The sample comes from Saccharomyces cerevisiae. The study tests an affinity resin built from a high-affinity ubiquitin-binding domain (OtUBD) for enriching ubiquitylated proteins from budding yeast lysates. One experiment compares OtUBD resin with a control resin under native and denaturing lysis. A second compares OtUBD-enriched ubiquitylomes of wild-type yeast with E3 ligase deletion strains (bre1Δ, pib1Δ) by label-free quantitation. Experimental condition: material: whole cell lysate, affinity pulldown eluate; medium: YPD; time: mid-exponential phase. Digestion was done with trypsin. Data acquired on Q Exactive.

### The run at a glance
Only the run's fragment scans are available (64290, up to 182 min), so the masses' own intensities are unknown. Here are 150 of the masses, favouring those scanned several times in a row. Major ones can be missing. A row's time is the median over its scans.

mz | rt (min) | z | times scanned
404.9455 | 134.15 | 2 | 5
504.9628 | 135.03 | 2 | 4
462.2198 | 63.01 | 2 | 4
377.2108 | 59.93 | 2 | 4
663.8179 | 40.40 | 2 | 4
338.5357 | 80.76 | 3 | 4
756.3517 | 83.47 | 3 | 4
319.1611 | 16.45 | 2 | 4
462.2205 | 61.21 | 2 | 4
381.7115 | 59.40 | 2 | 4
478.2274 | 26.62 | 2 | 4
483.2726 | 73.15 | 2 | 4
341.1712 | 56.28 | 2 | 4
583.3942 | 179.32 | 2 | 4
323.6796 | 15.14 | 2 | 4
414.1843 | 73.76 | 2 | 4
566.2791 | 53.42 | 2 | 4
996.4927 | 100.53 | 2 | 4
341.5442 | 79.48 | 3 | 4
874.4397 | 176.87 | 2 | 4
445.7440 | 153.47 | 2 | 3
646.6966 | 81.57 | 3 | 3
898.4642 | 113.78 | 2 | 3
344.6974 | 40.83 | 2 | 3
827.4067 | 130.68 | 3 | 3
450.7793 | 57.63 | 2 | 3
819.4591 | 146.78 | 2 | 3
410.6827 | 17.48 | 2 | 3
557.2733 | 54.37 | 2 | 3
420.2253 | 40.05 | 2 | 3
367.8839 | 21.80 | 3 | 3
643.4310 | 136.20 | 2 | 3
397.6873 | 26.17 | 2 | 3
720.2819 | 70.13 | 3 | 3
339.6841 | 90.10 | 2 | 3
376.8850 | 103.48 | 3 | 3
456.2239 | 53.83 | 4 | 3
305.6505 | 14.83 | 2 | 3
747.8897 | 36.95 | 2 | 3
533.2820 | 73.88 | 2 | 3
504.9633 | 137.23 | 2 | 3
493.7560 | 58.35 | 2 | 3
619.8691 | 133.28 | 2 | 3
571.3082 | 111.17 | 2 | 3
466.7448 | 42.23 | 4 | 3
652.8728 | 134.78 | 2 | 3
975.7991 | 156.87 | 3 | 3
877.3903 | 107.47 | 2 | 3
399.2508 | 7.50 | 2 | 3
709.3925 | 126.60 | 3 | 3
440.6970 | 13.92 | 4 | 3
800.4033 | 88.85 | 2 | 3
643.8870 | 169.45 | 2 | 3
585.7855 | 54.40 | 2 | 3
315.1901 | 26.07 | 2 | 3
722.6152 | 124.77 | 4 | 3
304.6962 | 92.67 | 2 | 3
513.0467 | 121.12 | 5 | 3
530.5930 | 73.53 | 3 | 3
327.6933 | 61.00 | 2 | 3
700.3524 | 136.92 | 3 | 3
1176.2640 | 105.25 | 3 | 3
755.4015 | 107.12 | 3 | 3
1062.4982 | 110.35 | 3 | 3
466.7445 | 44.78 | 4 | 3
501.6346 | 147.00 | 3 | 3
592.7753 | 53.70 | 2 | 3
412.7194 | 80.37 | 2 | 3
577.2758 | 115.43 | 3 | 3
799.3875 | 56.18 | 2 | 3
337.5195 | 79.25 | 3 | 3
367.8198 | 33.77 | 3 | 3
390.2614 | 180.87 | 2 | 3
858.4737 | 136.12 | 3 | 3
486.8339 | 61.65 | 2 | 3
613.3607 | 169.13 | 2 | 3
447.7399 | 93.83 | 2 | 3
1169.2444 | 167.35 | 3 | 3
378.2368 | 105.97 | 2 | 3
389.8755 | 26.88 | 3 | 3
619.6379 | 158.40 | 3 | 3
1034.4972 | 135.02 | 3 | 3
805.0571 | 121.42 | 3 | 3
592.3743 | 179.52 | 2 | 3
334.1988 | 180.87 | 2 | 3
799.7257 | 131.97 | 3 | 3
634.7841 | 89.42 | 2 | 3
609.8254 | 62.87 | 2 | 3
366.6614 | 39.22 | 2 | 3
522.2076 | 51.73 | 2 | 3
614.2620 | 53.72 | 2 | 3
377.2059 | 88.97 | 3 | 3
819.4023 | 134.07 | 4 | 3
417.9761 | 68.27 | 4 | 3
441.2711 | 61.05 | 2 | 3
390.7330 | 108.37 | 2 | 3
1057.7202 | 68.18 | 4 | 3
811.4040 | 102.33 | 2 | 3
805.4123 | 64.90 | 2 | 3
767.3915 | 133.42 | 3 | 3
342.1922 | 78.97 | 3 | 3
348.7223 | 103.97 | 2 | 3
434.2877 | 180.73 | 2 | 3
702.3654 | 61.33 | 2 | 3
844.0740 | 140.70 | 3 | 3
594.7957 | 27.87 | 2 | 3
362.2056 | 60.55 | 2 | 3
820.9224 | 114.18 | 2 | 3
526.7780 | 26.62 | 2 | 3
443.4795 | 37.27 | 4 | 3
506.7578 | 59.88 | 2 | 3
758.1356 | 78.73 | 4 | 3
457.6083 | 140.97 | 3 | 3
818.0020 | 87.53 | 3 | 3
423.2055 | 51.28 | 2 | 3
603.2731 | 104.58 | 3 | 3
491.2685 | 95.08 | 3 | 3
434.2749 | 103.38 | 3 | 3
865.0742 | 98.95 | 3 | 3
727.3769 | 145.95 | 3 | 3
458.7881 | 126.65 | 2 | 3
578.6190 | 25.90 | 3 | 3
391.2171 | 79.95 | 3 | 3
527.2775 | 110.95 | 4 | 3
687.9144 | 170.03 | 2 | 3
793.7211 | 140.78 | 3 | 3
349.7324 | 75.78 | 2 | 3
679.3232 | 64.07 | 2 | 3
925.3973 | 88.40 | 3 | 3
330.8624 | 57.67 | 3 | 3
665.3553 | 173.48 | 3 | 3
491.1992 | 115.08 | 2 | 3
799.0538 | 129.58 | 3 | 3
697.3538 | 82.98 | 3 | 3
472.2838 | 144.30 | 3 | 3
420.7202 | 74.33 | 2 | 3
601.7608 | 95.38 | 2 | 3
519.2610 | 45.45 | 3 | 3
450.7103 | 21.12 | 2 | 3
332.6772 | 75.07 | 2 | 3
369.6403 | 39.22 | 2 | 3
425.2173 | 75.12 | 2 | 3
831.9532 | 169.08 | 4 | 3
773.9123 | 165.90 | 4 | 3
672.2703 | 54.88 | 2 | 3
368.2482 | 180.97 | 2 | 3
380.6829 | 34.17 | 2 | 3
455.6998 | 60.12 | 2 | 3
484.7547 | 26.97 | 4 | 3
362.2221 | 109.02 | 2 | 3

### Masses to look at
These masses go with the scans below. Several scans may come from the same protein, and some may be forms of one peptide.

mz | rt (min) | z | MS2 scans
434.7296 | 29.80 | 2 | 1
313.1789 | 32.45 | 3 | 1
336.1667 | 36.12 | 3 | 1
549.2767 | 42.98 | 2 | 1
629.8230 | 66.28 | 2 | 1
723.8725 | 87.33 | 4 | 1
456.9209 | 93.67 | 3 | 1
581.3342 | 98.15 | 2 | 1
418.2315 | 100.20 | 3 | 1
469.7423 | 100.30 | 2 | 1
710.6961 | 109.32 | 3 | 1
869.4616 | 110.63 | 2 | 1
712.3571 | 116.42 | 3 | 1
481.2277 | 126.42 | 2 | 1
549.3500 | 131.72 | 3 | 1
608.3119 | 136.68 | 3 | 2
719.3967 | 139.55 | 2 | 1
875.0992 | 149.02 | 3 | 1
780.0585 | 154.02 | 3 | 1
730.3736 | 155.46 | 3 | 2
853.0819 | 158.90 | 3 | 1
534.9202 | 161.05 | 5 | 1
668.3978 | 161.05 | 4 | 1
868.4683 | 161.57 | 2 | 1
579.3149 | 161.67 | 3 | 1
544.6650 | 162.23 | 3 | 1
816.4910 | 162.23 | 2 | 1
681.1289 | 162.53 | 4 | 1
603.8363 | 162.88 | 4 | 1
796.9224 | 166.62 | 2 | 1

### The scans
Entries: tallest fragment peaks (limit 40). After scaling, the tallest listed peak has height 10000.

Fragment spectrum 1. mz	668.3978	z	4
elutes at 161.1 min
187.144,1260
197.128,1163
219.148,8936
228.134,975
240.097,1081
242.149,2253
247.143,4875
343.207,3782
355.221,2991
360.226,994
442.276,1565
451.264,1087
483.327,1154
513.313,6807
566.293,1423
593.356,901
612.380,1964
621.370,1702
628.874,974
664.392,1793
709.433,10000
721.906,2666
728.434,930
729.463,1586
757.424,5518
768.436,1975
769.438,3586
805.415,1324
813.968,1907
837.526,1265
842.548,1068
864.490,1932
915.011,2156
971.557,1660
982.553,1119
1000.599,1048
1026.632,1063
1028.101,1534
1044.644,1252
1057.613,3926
Assignments:
int. PV: 197.128
a2: 219.148
int. LQ: 242.149
b2: 247.143
y3: 343.207
y7^2+: 355.221
b3: 360.226
y4: 442.276
int. LQKL: 483.327
y5: 513.313
y11^2+: 593.356
y6: 612.380
y12^2+: 628.874
y13^2+: 664.392
y7: 709.433
y14^2+: 721.906
y21^3+: 728.434
b6: 729.463
y15^2+: 757.424
y16^2+: 813.968
y8: 837.526
b7: 842.548
y17^2+: 864.490
y18^2+: 915.011
y19^2+: 971.557
y9: 1000.599
b9-18: 1026.632
y20^2+: 1028.101
b9: 1044.644
y10: 1057.613
Best candidate: FVLQKLLTTIADAAKGYKPVAVPAR 99%

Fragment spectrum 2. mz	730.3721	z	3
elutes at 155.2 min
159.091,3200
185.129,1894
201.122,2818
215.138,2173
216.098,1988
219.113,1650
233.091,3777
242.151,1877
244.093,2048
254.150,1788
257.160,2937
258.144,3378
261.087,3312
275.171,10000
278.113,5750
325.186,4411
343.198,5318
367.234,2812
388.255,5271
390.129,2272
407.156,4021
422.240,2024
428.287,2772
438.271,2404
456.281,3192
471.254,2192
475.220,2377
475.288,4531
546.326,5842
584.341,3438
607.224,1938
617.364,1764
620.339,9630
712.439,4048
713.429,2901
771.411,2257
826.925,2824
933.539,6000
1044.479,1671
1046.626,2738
Assignments:
immonium W: 159.091
y2-17: 201.122
int. NE-28: 216.098
int. IQ: 242.151
int. NE: 244.093
y3-18: 257.160
y3-17: 258.144
b2-17: 261.087
y3: 275.171
b2: 278.113
b3-17: 390.129
b3: 407.156
y4: 422.240
y6: 620.339
y14^2+: 771.411
y15-17^2+: 826.925
y9: 933.539
y10: 1046.626
Best candidate: YNEIQGWDHLSLLPTFGAK 90%

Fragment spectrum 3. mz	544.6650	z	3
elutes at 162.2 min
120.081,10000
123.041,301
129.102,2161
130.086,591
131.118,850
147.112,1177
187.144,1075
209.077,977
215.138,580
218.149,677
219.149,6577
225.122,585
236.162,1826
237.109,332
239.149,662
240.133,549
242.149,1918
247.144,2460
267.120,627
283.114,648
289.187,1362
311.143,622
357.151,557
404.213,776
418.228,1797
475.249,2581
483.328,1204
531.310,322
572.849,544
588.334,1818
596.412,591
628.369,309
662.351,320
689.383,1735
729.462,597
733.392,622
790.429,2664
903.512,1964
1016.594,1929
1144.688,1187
Assignments:
immonium F: 120.081
y1-18: 129.102
y1-17: 130.086
y1: 147.112
int. LT-28: 187.144
int. LT: 215.138
y2: 218.149
a2: 219.149
int. LQ: 242.149
b2: 247.144
y3: 289.187
y4: 404.213
y5: 475.249
int. LQKL: 483.328
y11^2+: 572.849
y6: 588.334
y12-17^2+: 628.369
y7: 689.383
b6: 729.462
y8: 790.429
y9: 903.512
y10: 1016.594
y11: 1144.688
Best candidate: FVLQKLLTTIADAAK 99%

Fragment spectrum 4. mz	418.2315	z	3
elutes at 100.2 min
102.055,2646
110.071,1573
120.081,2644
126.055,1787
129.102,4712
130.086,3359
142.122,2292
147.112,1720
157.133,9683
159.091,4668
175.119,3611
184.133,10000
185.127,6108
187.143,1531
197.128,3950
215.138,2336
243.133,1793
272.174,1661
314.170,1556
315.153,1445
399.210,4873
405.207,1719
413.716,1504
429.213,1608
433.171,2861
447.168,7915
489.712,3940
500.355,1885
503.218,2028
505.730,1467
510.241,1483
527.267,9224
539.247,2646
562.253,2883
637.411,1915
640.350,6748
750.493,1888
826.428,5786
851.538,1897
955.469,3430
Assignments:
immonium E: 102.055
immonium H: 110.071
a2: 157.133
immonium W: 159.091
y1: 175.119
b2: 185.127
int. LE-28: 215.138
int. LE: 243.133
int. ALE: 314.170
y3: 399.210
y6-17^2+: 405.207
y6^2+: 413.716
int. LEW: 429.213
y4-17: 510.241
y4: 527.267
y5: 640.350
y6: 826.428
y7: 955.469
Best candidate: IALEWIQSHR 99%

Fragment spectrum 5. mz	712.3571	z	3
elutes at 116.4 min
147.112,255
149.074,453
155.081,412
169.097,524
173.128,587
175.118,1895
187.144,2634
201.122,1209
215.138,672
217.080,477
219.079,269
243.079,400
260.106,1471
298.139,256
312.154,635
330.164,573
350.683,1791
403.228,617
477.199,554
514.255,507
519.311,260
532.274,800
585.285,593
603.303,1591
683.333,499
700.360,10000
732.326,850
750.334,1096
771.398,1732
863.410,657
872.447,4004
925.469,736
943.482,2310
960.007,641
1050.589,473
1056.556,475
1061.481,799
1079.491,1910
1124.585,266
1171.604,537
Assignments:
int. AP: 169.097
a2: 173.128
y1: 175.118
int. IT-28: 187.144
b2: 201.122
int. IT: 215.138
int. SE: 217.080
int. AM(ox): 219.079
int. PAE: 298.139
b3-18: 312.154
b3: 330.164
y6^2+: 350.683
y3: 403.228
int. M(ox)ITD: 477.199
b5-18: 514.255
y4: 532.274
b6-18: 585.285
b6: 603.303
y6-17: 683.333
y6: 700.360
b7-18: 732.326
b7: 750.334
y7: 771.398
b8: 863.410
y8: 872.447
y9-18: 925.469
y9: 943.482
y10: 1056.556
b10-18: 1061.481
b10: 1079.491
y11: 1171.604
Best candidate: ISETTAM(ox)ITDIATAPAEIDR 99%

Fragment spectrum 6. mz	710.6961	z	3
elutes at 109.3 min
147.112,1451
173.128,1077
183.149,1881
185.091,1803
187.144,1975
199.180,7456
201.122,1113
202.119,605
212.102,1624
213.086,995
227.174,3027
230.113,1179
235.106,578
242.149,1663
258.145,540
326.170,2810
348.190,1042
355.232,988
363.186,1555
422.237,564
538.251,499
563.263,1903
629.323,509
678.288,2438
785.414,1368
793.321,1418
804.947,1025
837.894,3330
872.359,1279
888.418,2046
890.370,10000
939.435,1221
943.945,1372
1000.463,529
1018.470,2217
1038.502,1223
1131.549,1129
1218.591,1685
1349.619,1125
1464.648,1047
Assignments:
y1: 147.112
int. SL-28: 173.128
int. PN(deam)-28: 185.091
a2: 199.180
int. SL: 201.122
int. QT-28: 202.119
int. QT-18: 212.102
int. PN(deam): 213.086
b2: 227.174
int. QT: 230.113
int. LQ: 242.149
y2-18: 258.145
int. PID: 326.170
b3: 355.232
y3: 363.186
y5: 563.263
y6: 678.288
y7: 793.321
y15^2+: 837.894
y8-18: 872.359
y16^2+: 888.418
y8: 890.370
y9-18: 1000.463
y9: 1018.470
y10: 1131.549
y11: 1218.591
y12: 1349.619
y13: 1464.648
Best candidate: LLQTPIDMSLKPN(deam)DAESEK 99%

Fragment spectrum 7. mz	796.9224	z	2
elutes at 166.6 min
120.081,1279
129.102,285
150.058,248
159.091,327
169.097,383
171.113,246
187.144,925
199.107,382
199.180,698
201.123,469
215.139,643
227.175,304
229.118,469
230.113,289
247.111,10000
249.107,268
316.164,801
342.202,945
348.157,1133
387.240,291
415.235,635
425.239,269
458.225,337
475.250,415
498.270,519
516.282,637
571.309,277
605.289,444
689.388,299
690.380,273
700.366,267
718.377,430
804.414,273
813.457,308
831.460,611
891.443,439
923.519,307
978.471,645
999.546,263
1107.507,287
Assignments:
immonium F: 120.081
y1: 150.058
int. PA: 169.097
int. TP-28: 171.113
int. LT-28: 187.144
int. TP: 199.107
a2: 199.180
int. VT: 201.123
int. LT: 215.139
b2: 227.175
int. ID: 229.118
int. TQ: 230.113
y2: 247.111
int. FPA: 316.164
b3: 342.202
y3: 348.157
int. PAFV: 415.235
int. DLTQ: 458.225
int. PAFVT: 516.282
b7: 831.460
y8-18: 891.443
b9: 999.546
Best candidate: LIDLTQFPAFVTPM 99%

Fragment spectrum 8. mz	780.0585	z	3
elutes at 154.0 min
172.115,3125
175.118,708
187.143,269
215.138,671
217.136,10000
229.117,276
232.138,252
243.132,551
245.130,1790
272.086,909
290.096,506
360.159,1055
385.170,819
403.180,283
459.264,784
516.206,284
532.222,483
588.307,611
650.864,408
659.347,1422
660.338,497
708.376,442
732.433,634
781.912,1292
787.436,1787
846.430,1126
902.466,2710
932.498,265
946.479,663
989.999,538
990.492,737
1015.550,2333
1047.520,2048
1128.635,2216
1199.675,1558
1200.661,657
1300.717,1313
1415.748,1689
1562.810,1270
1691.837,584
Assignments:
y1: 175.118
int. LE-28: 215.138
a2: 217.136
int. ID: 229.117
y2: 232.138
int. LE: 243.132
b2: 245.130
int. DSS-18: 272.086
int. DSS: 290.096
b3: 360.159
int. IDSS: 403.180
y4: 459.264
b5-18: 516.206
y5: 588.307
y12^2+: 650.864
y6: 659.347
y18^3+: 660.338
y13^2+: 708.376
y14^2+: 781.912
y7: 787.436
y15^2+: 846.430
y8: 902.466
y17^2+: 946.479
y18^2+: 989.999
y18^2+ isotope: 990.492
y9: 1015.550
y19^2+: 1047.520
y10: 1128.635
y11: 1199.675
y12: 1300.717
y13: 1415.748
y14: 1562.810
y15: 1691.837
Best candidate: MIDSSLEFDTALIDKAENLGR 99%

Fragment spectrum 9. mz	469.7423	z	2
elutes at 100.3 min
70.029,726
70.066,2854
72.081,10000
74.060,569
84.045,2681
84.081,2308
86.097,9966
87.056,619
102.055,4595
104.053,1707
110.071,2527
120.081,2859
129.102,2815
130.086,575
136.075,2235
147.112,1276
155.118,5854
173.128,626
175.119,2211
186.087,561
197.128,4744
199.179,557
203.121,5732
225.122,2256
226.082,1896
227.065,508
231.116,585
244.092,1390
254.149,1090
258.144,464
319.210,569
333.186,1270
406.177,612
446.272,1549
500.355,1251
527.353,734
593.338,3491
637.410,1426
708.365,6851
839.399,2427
Assignments:
immonium V: 72.081
immonium T: 74.060
immonium L/I: 86.097
immonium M: 104.053
immonium F: 120.081
y1: 175.119
a2: 203.121
b2: 231.116
y3: 333.186
y4: 446.272
y5: 593.338
y6: 708.365
y7: 839.399
Best candidate: VMDFLTGR 99%

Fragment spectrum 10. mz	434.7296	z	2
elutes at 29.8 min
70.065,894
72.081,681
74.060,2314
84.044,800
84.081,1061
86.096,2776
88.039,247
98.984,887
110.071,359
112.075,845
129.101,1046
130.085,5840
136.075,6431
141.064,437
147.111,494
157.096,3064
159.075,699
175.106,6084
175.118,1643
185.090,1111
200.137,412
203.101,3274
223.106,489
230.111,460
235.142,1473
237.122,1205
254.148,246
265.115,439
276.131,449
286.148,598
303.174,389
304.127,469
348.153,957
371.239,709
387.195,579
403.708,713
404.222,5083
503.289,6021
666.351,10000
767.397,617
Assignments:
immonium V: 72.081
a1: 74.060
immonium Q-17: 84.044
immonium Y: 136.075
a2: 175.106
y1: 175.118
b2-18: 185.090
b2: 203.101
int. TQ: 230.111
int. TY-28: 237.122
int. TY: 265.115
y2-17: 286.148
y2: 303.174
b3-18: 348.153
y3-17: 387.195
y3: 404.222
y4: 503.289
y5: 666.351
y6: 767.397
Best candidate: TTYVTQR 99%

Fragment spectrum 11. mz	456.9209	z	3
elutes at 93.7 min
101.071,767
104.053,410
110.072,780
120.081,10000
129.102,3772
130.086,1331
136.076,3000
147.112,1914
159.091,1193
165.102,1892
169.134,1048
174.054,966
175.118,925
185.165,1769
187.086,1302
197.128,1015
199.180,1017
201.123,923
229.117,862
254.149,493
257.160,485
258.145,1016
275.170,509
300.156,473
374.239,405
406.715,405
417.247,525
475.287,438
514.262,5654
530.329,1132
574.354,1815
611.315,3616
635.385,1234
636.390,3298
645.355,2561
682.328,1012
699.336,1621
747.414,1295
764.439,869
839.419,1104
Assignments:
immonium Q: 101.071
y1-18: 129.102
y1-17: 130.086
y1: 147.112
y5-17^2+: 257.160
y2-17: 258.145
y2: 275.170
int. DLA: 300.156
y4: 417.247
b4: 514.262
y5: 530.329
b5: 611.315
y6: 645.355
b7: 839.419
Best candidate: RIEDPLDLAAQK 99%

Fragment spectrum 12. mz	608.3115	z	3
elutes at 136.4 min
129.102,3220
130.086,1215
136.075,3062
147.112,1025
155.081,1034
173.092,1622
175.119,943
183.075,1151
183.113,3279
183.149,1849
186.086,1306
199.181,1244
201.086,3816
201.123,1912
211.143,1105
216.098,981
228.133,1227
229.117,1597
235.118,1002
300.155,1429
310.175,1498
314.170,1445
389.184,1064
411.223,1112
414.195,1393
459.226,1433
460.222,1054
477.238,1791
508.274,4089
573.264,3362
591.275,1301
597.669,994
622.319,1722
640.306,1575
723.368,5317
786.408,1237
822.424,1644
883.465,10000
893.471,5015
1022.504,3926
Assignments:
y1-18: 129.102
y1-17: 130.086
immonium Y: 136.075
y1: 147.112
int. EA-28: 173.092
int. EA-18: 183.075
int. PL-28: 183.149
int. EA: 201.086
a2: 201.123
int. PL: 211.143
int. TN: 216.098
b2: 229.117
int. EAV: 300.155
y2: 310.175
int. LEA: 314.170
y3: 411.223
int. TNPT: 414.195
b4-18: 459.226
b4: 477.238
y4: 508.274
b5-18: 573.264
b5: 591.275
y5: 622.319
y6: 723.368
y7: 822.424
y8: 893.471
y9: 1022.504
Best candidate: EVFTNPLEAVTNPTYK 99%

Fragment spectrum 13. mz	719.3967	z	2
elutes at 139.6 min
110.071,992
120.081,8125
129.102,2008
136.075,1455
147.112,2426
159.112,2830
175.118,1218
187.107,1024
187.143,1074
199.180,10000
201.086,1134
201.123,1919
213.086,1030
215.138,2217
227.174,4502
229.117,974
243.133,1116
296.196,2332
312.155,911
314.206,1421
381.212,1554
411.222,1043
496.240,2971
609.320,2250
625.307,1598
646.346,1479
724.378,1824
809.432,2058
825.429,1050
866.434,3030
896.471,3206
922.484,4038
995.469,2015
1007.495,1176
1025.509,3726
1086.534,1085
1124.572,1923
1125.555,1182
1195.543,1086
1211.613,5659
Assignments:
immonium F: 120.081
y1-18: 129.102
y1: 147.112
int. SV-28: 159.112
int. SV: 187.107
a2: 199.180
int. LS: 201.123
b2: 227.174
int. VE: 229.117
b3-18: 296.196
b3: 314.206
y3: 381.212
y4: 496.240
y5: 609.320
y7: 809.432
y8: 896.471
y9-18: 1007.495
y9: 1025.509
y10: 1124.572
y11: 1211.613
Best candidate: ILSVESSIIDFSK 99%

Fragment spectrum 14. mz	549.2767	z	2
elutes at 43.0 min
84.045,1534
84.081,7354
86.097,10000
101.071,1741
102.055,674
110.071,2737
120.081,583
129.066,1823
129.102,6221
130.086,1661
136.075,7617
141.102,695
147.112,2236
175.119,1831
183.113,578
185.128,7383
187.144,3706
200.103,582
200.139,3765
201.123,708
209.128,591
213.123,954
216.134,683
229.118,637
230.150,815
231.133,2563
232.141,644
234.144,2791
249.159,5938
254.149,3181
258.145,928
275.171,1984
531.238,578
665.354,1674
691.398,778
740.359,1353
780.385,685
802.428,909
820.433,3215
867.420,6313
Assignments: no assignments
Best candidate: none found

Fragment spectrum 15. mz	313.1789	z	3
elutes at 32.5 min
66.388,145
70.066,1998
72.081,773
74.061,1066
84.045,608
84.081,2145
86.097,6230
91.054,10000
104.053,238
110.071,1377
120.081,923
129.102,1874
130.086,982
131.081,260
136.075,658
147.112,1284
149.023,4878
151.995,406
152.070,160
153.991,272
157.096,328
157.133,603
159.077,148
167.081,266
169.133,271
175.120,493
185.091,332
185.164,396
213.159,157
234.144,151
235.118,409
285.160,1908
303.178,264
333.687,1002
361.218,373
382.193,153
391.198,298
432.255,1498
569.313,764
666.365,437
Assignments:
immonium P: 70.066
immonium V: 72.081
immonium L/I: 86.097
immonium H: 110.071
a2: 157.133
y1: 175.120
y5^2+: 285.160
y6^2+: 333.687
y3: 361.218
y4: 432.255
y5: 569.313
y6: 666.365
Best candidate: LASPHASVR 99%

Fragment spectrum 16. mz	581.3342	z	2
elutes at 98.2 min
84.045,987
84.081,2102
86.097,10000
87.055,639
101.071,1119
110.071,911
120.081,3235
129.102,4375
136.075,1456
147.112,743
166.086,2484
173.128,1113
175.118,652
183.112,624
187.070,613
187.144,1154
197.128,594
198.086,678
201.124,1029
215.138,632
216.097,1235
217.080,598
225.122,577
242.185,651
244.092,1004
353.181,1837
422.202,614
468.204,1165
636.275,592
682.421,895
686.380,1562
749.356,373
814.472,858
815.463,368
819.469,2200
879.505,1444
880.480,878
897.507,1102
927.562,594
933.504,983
Assignments:
immonium Q-17: 84.045
immonium K-17: 84.081
immonium L/I: 86.097
immonium N: 87.055
immonium Q: 101.071
immonium F: 120.081
y1: 166.086
b2: 242.185
b6: 682.421
b8-18: 879.505
b8-17: 880.480
b8: 897.507
Best candidate: LKQVNVNTVF 70%

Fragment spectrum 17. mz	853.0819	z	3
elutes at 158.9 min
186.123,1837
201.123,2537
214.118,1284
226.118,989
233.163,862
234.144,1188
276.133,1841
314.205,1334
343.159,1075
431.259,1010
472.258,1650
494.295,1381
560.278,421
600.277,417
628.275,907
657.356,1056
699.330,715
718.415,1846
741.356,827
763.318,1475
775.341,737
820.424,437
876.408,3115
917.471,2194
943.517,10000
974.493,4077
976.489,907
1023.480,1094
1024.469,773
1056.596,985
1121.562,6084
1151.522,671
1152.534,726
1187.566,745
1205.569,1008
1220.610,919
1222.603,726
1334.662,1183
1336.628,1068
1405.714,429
Assignments:
int. NV-28: 186.123
int. IS: 201.123
int. NV: 214.118
y2: 234.144
int. FQ: 276.133
y4: 494.295
y5: 657.356
b7-64: 699.330
b7: 763.318
y6: 820.424
b8: 876.408
y7: 917.471
y8: 974.493
b9: 1023.480
y9: 1121.562
b10: 1151.522
b10 isotope: 1152.534
b21^2+: 1205.569
y11: 1334.662
y12: 1405.714
Best candidate: SKDDM(ox)GLIFQANVFGPYYFISK as its M+1 isotope 55% / SKDDM(ox)GLIFQ(deam)ANVFGPYYFISK 30% / SKDDM(ox)GLIFQAN(deam)VFGPYYFISK 5%
The extra dalton could be deamidation or an isotope peak.

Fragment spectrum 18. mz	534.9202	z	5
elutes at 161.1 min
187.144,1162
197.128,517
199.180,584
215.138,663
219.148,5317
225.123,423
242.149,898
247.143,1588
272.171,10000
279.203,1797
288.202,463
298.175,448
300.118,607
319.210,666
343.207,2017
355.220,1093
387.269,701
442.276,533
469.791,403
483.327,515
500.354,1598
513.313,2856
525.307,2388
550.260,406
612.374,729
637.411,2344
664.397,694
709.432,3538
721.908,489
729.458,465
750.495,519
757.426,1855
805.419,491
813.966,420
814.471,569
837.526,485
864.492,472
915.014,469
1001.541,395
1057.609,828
Same neutral mass as scan 1, in a different charge state and at about the same time. Recurring here: scan 1's y8, y10, y13^2+, y14^2+, y15^2+, y16^2+, y17^2+ and y18^2+.
Assignments:
int. LT-28: 187.144
int. PV: 197.128
int. LT: 215.138
a2: 219.148
int. LQ: 242.149
b2: 247.143
y3: 343.207
y7^2+: 355.220
y4: 442.276
int. LQKL: 483.327
y5: 513.313
y6: 612.374
y13^2+: 664.397
y7: 709.432
y14^2+: 721.908
b6: 729.458
y15^2+: 757.426
y16^2+: 813.966
y16^2+ isotope: 814.471
y8: 837.526
y17^2+: 864.492
y18^2+: 915.014
y10: 1057.609
Best candidate: FVLQKLLTTIADAAKGYKPVAVPAR 98%

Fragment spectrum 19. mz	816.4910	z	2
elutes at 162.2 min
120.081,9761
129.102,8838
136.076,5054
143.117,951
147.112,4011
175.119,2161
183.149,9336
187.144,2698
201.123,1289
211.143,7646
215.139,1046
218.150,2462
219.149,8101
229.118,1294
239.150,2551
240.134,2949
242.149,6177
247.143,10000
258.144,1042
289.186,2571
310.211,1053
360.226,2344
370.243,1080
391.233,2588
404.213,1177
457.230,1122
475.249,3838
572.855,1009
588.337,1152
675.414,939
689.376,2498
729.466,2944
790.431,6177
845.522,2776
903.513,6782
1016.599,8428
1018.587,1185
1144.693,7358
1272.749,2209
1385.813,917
Same neutral mass as scan 3, at another charge and at about the same time. The peaks in common include scan 3's y5, y6, y7, y8, y9, y10, y11 and y11^2+.
Assignments:
immonium F: 120.081
y1-18: 129.102
y1: 147.112
int. LT-28: 187.144
y2-17: 201.123
int. LT: 215.139
y2: 218.150
a2: 219.149
int. LQ: 242.149
b2: 247.143
y3: 289.186
b3: 360.226
int. LQK: 370.243
y4: 404.213
y5: 475.249
y11^2+: 572.855
y6: 588.337
y7: 689.376
b6: 729.466
y8: 790.431
y9: 903.513
y10: 1016.599
y11: 1144.693
y12: 1272.749
Best candidate: FVLQKLLTTIADAAK 99%

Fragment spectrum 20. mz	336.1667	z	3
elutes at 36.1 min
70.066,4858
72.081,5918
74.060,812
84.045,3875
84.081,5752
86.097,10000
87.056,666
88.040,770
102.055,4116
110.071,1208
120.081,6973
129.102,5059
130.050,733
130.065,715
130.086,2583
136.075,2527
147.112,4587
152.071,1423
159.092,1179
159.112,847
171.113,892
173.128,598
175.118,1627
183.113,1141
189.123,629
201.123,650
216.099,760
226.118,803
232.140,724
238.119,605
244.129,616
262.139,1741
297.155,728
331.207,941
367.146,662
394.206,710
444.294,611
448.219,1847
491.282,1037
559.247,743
Assignments:
immonium V: 72.081
y1^2+: 74.060
immonium E-18: 84.045
immonium K-17: 84.081
immonium D: 88.040
immonium E: 102.055
y1-18: 129.102
y1-17: 130.086
y1: 147.112
immonium W: 159.092
b2: 171.113
y3-17^2+: 216.099
y2-18: 244.129
y2: 262.139
y3: 448.219
y4-18: 559.247
Best candidate: VATTGEWDK 95%

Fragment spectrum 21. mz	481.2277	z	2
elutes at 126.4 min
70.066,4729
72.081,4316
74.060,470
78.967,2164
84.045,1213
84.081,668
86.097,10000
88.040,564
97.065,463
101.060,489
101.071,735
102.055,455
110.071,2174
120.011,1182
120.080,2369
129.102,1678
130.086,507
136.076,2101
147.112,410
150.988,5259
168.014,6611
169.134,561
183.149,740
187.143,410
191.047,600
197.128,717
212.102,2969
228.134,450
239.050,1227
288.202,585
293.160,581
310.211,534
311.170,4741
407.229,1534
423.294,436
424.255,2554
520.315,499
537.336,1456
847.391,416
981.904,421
Assignments:
immonium P: 70.066
immonium V: 72.081
immonium L/I: 86.097
immonium D: 88.040
y1: 168.014
int. PV-28: 169.134
int. PV: 197.128
b2: 212.102
y2: 239.050
b3-18: 293.160
int. PVI: 310.211
b3: 311.170
b4-17: 407.229
int. PVIL: 423.294
b4: 424.255
b5-17: 520.315
b5: 537.336
Best candidate: NPVILADAC(mmts) 99%

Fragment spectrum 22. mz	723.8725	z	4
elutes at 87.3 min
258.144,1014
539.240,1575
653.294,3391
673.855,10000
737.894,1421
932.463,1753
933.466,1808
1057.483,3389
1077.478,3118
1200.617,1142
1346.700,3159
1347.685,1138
Assignments:
y2-18: 258.144
b9^2+: 539.240
b11^2+: 653.294
y11^2+: 673.855
y12^2+: 737.894
b9: 1077.478
y11: 1346.700
Best candidate: NDHRNPDLDIDLKPSTQIRPYQEK 60%

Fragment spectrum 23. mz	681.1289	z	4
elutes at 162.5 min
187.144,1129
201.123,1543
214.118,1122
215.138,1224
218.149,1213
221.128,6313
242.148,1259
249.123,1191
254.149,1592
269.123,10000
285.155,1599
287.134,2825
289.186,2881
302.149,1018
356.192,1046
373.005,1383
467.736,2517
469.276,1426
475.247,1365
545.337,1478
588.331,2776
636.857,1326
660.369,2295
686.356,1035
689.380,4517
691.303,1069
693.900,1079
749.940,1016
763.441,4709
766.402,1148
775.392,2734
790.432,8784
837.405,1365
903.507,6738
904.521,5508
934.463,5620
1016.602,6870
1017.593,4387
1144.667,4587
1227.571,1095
Against scan 3, the neutral mass is about 1089.51 Da heavier. The peaks in common include that scan's y2, y3, y5, y6, y7, y8, y9 and y10.
Assignments:
int. LT-28: 187.144
y2-17: 201.123
int. LT: 215.138
y2: 218.149
int. TF-28: 221.128
int. LQ: 242.148
int. TF: 249.123
int. PGV: 254.149
b3-18: 269.123
int. GVQ: 285.155
b3: 287.134
y3: 289.186
int. FPG: 302.149
y5: 475.247
y6: 588.331
y7: 689.380
y21^3+: 763.441
y8: 790.432
y9: 903.507
y10: 1016.602
y21^2+: 1144.667
Best candidate: NATFPGVQM(ox)KFVLQKLLTTIADAAK 90%

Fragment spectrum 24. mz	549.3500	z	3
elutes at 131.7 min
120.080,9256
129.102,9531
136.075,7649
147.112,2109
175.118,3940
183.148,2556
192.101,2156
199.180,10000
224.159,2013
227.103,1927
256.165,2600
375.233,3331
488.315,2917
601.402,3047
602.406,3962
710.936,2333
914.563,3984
Assignments: no assignments
Best candidate: unassigned

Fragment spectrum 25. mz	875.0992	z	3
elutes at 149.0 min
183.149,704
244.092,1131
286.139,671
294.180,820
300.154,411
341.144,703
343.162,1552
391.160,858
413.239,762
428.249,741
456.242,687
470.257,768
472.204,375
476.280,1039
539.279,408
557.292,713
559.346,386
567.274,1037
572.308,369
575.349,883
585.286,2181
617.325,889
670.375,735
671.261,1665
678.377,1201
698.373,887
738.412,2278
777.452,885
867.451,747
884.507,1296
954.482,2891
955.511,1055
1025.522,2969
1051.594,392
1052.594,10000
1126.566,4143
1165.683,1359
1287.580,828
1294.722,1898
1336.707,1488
Assignments:
int. PQD: 341.144
int. NEF: 391.160
b4: 470.257
y4: 476.280
y5: 575.349
b5: 617.325
int. PQDSEN: 671.261
y6: 738.412
y7: 867.451
y8: 954.482
y9: 1025.522
y10: 1126.566
b11: 1287.580
y12: 1336.707
Best candidate: LLNEFPQDSENPLTASEYVTSIR 90%

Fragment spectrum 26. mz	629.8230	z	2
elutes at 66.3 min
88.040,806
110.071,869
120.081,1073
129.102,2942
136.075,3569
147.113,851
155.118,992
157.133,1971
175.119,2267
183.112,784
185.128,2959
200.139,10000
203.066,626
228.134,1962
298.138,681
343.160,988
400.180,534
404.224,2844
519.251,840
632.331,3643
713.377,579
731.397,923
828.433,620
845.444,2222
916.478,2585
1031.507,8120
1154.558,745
Assignments:
immonium D: 88.040
y1: 175.119
a2: 200.139
b2: 228.134
b3: 343.160
int. DANV: 400.180
y3: 404.224
y4: 519.251
y5: 632.331
y6: 731.397
y7: 845.444
y8: 916.478
y9: 1031.507
Best candidate: NIDANVIDTQR 99%

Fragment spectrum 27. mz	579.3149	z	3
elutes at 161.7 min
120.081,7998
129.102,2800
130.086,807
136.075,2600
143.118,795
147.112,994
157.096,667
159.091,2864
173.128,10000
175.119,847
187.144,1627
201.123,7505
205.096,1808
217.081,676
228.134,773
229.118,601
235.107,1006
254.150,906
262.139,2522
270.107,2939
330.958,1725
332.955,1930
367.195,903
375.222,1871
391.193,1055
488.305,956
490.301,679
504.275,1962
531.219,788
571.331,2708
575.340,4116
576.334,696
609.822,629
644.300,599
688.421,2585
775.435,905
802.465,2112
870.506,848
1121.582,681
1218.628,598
Assignments:
immonium F: 120.081
y1-18: 129.102
y1-17: 130.086
y1: 147.112
a2: 173.128
b2: 201.123
int. FG: 205.096
int. NL: 228.134
int. LD: 229.118
y2: 262.139
int. PGD: 270.107
y3: 375.222
y4: 488.305
int. PGDFN: 531.219
y5: 575.340
y11^2+: 609.822
int. PGDFNL: 644.300
y6: 688.421
y7: 802.465
y10: 1121.582
y11: 1218.628
Best candidate: TVFGLPGDFNLSLLDK 99%

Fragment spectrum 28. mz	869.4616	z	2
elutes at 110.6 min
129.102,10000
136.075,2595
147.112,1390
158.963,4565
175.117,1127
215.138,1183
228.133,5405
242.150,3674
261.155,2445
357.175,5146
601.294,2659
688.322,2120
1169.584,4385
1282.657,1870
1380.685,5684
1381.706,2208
Assignments:
y1-18: 129.102
immonium Y: 136.075
y1: 147.112
b2: 228.133
int. QI: 242.150
y2: 261.155
b3: 357.175
y9: 1169.584
y10: 1282.657
Best candidate: VQEVINQIKDFYNK 90%

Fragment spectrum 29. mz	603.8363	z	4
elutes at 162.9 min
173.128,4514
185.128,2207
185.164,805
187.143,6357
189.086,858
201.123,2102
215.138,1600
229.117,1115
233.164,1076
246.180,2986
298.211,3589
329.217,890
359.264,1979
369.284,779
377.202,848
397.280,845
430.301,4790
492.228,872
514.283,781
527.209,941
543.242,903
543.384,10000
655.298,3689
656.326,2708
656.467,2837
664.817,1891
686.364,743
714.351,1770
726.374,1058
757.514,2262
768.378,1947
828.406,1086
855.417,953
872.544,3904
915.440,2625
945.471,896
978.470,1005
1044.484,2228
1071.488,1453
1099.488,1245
Assignments:
a2: 173.128
int. LA: 185.128
int. TI-28: 187.143
b2: 201.123
int. TI: 215.138
int. EV: 229.117
y2: 246.180
int. ILA: 298.211
b3: 329.217
y3: 359.264
int. LALV: 397.280
y4: 430.301
int. PNDAE: 527.209
y5: 543.384
y6: 656.467
b12^2+: 664.817
b13^2+: 714.351
b7: 726.374
y7: 757.514
b15^2+: 828.406
b8: 855.417
y8: 872.544
b10: 1071.488
Best candidate: SLKPNDAESEKEVIDTILALVK 99%

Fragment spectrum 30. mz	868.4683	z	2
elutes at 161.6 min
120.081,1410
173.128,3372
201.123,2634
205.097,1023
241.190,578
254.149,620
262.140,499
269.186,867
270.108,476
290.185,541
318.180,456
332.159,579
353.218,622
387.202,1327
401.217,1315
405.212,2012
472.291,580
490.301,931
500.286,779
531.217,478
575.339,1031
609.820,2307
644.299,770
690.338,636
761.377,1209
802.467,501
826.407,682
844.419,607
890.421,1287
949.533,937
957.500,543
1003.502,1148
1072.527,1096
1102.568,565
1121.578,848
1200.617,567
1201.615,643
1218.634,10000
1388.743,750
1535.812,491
Same neutral mass as scan 27, at another charge and at about the same time. The peaks in common include scan 27's b2, y2, y5, y7, y10, y11 and y11^2+.
Assignments:
immonium F: 120.081
a2: 173.128
b2: 201.123
int. FG: 205.097
y2: 262.140
int. PGD: 270.108
int. FGL: 318.180
b4-18: 387.202
b4: 405.212
b5-18: 500.286
int. PGDFN: 531.217
y5: 575.339
y11^2+: 609.820
int. PGDFNL: 644.299
y7: 802.467
y8: 949.533
y10: 1121.578
y11-18: 1200.617
y11-17: 1201.615
y11: 1218.634
y13: 1388.743
y14: 1535.812
Best candidate: TVFGLPGDFNLSLLDK 99%

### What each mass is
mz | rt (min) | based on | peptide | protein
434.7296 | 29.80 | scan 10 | TTYVTQR | PDC1
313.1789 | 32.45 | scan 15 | LASPHASVR | ECM29
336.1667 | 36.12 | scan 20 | VATTGEWDK | PDC1
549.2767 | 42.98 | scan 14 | unassigned | -
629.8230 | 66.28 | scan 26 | NIDANVIDTQR | ECM29
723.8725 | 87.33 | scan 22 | NDHRNPDLDIDLKPSTQIRPYQEK (uncertain) | SSL2, if the peptide is right
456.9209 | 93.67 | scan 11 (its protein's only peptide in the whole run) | RIEDPLDLAAQK | GYL1 (rests on one peptide)
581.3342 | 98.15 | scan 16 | LKQVNVNTVF (uncertain) | PDC1, if the peptide is right
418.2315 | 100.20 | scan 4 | IALEWIQSHR | VTC5
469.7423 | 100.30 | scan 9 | VMDFLTGR | SSL2
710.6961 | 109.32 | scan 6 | LLQTPIDMSLKPN(deam)DAESEK | PDC1
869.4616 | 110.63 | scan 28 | VQEVINQIKDFYNK | ERG27
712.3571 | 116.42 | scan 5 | ISETTAM(ox)ITDIATAPAEIDR | PDC1
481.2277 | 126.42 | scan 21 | NPVILADAC(mmts) | PDC1 (or a close relative)
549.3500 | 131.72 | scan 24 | unassigned | -
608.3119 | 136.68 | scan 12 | EVFTNPLEAVTNPTYK | ERG27
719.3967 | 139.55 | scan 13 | ILSVESSIIDFSK | VTC5
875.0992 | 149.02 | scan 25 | LLNEFPQDSENPLTASEYVTSIR | VTC5
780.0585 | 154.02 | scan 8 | MIDSSLEFDTALIDKAENLGR | VTC5
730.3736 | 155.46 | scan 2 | YNEIQGWDHLSLLPTFGAK | PDC1
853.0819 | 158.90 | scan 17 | SKDDM(ox)GLIFQANVFGPYYFISK as its M+1 isotope (uncertain) | ERG27
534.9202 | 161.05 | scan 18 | FVLQKLLTTIADAAKGYKPVAVPAR | PDC1
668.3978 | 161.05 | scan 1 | FVLQKLLTTIADAAKGYKPVAVPAR | PDC1
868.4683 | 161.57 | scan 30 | TVFGLPGDFNLSLLDK | PDC1 (or a close relative)
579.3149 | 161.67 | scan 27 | TVFGLPGDFNLSLLDK | PDC1 (or a close relative)
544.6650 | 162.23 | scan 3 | FVLQKLLTTIADAAK | PDC1
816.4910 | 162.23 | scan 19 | FVLQKLLTTIADAAK | PDC1
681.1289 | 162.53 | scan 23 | NATFPGVQM(ox)KFVLQKLLTTIADAAK | PDC1
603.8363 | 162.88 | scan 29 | SLKPNDAESEKEVIDTILALVK | PDC1
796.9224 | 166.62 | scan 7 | LIDLTQFPAFVTPM | PDC1

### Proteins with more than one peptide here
- Scans 1, 2, 3, 5, 6, 7, 10, 18, 19, 20, 21, 23, 27, 29 and 30: 12 peptides of Pyruvate decarboxylase isozyme 1 (PDC1, P06169). These scans cover residues 21-36, 132-151, 155-161, 180-209, 213-221, 234-247, 318-352, 487-505 and 512-520 of its 563 residues. 2 of the peptides could also come from a close relative. Scan 16 may belong here too.
- Scans 4, 8, 13 and 25: 4 peptides of Vacuole transporter chaperone complex subunit 5 (VTC5, P38966). These scans cover residues 78-90, 140-162, 253-273 and 447-456 of its 869 residues.
- Scans 12, 17 and 28: 3 peptides of 3-keto-steroid reductase ERG27 (ERG27, Q12452). These scans cover residues 45-58, 119-134 and 142-163 of its 347 residues.
- Scans 15 and 26: 2 peptides of Proteasome component ECM29 (ECM29, P38737). These scans cover residues 45-53 and 1347-1357 of its 1868 residues.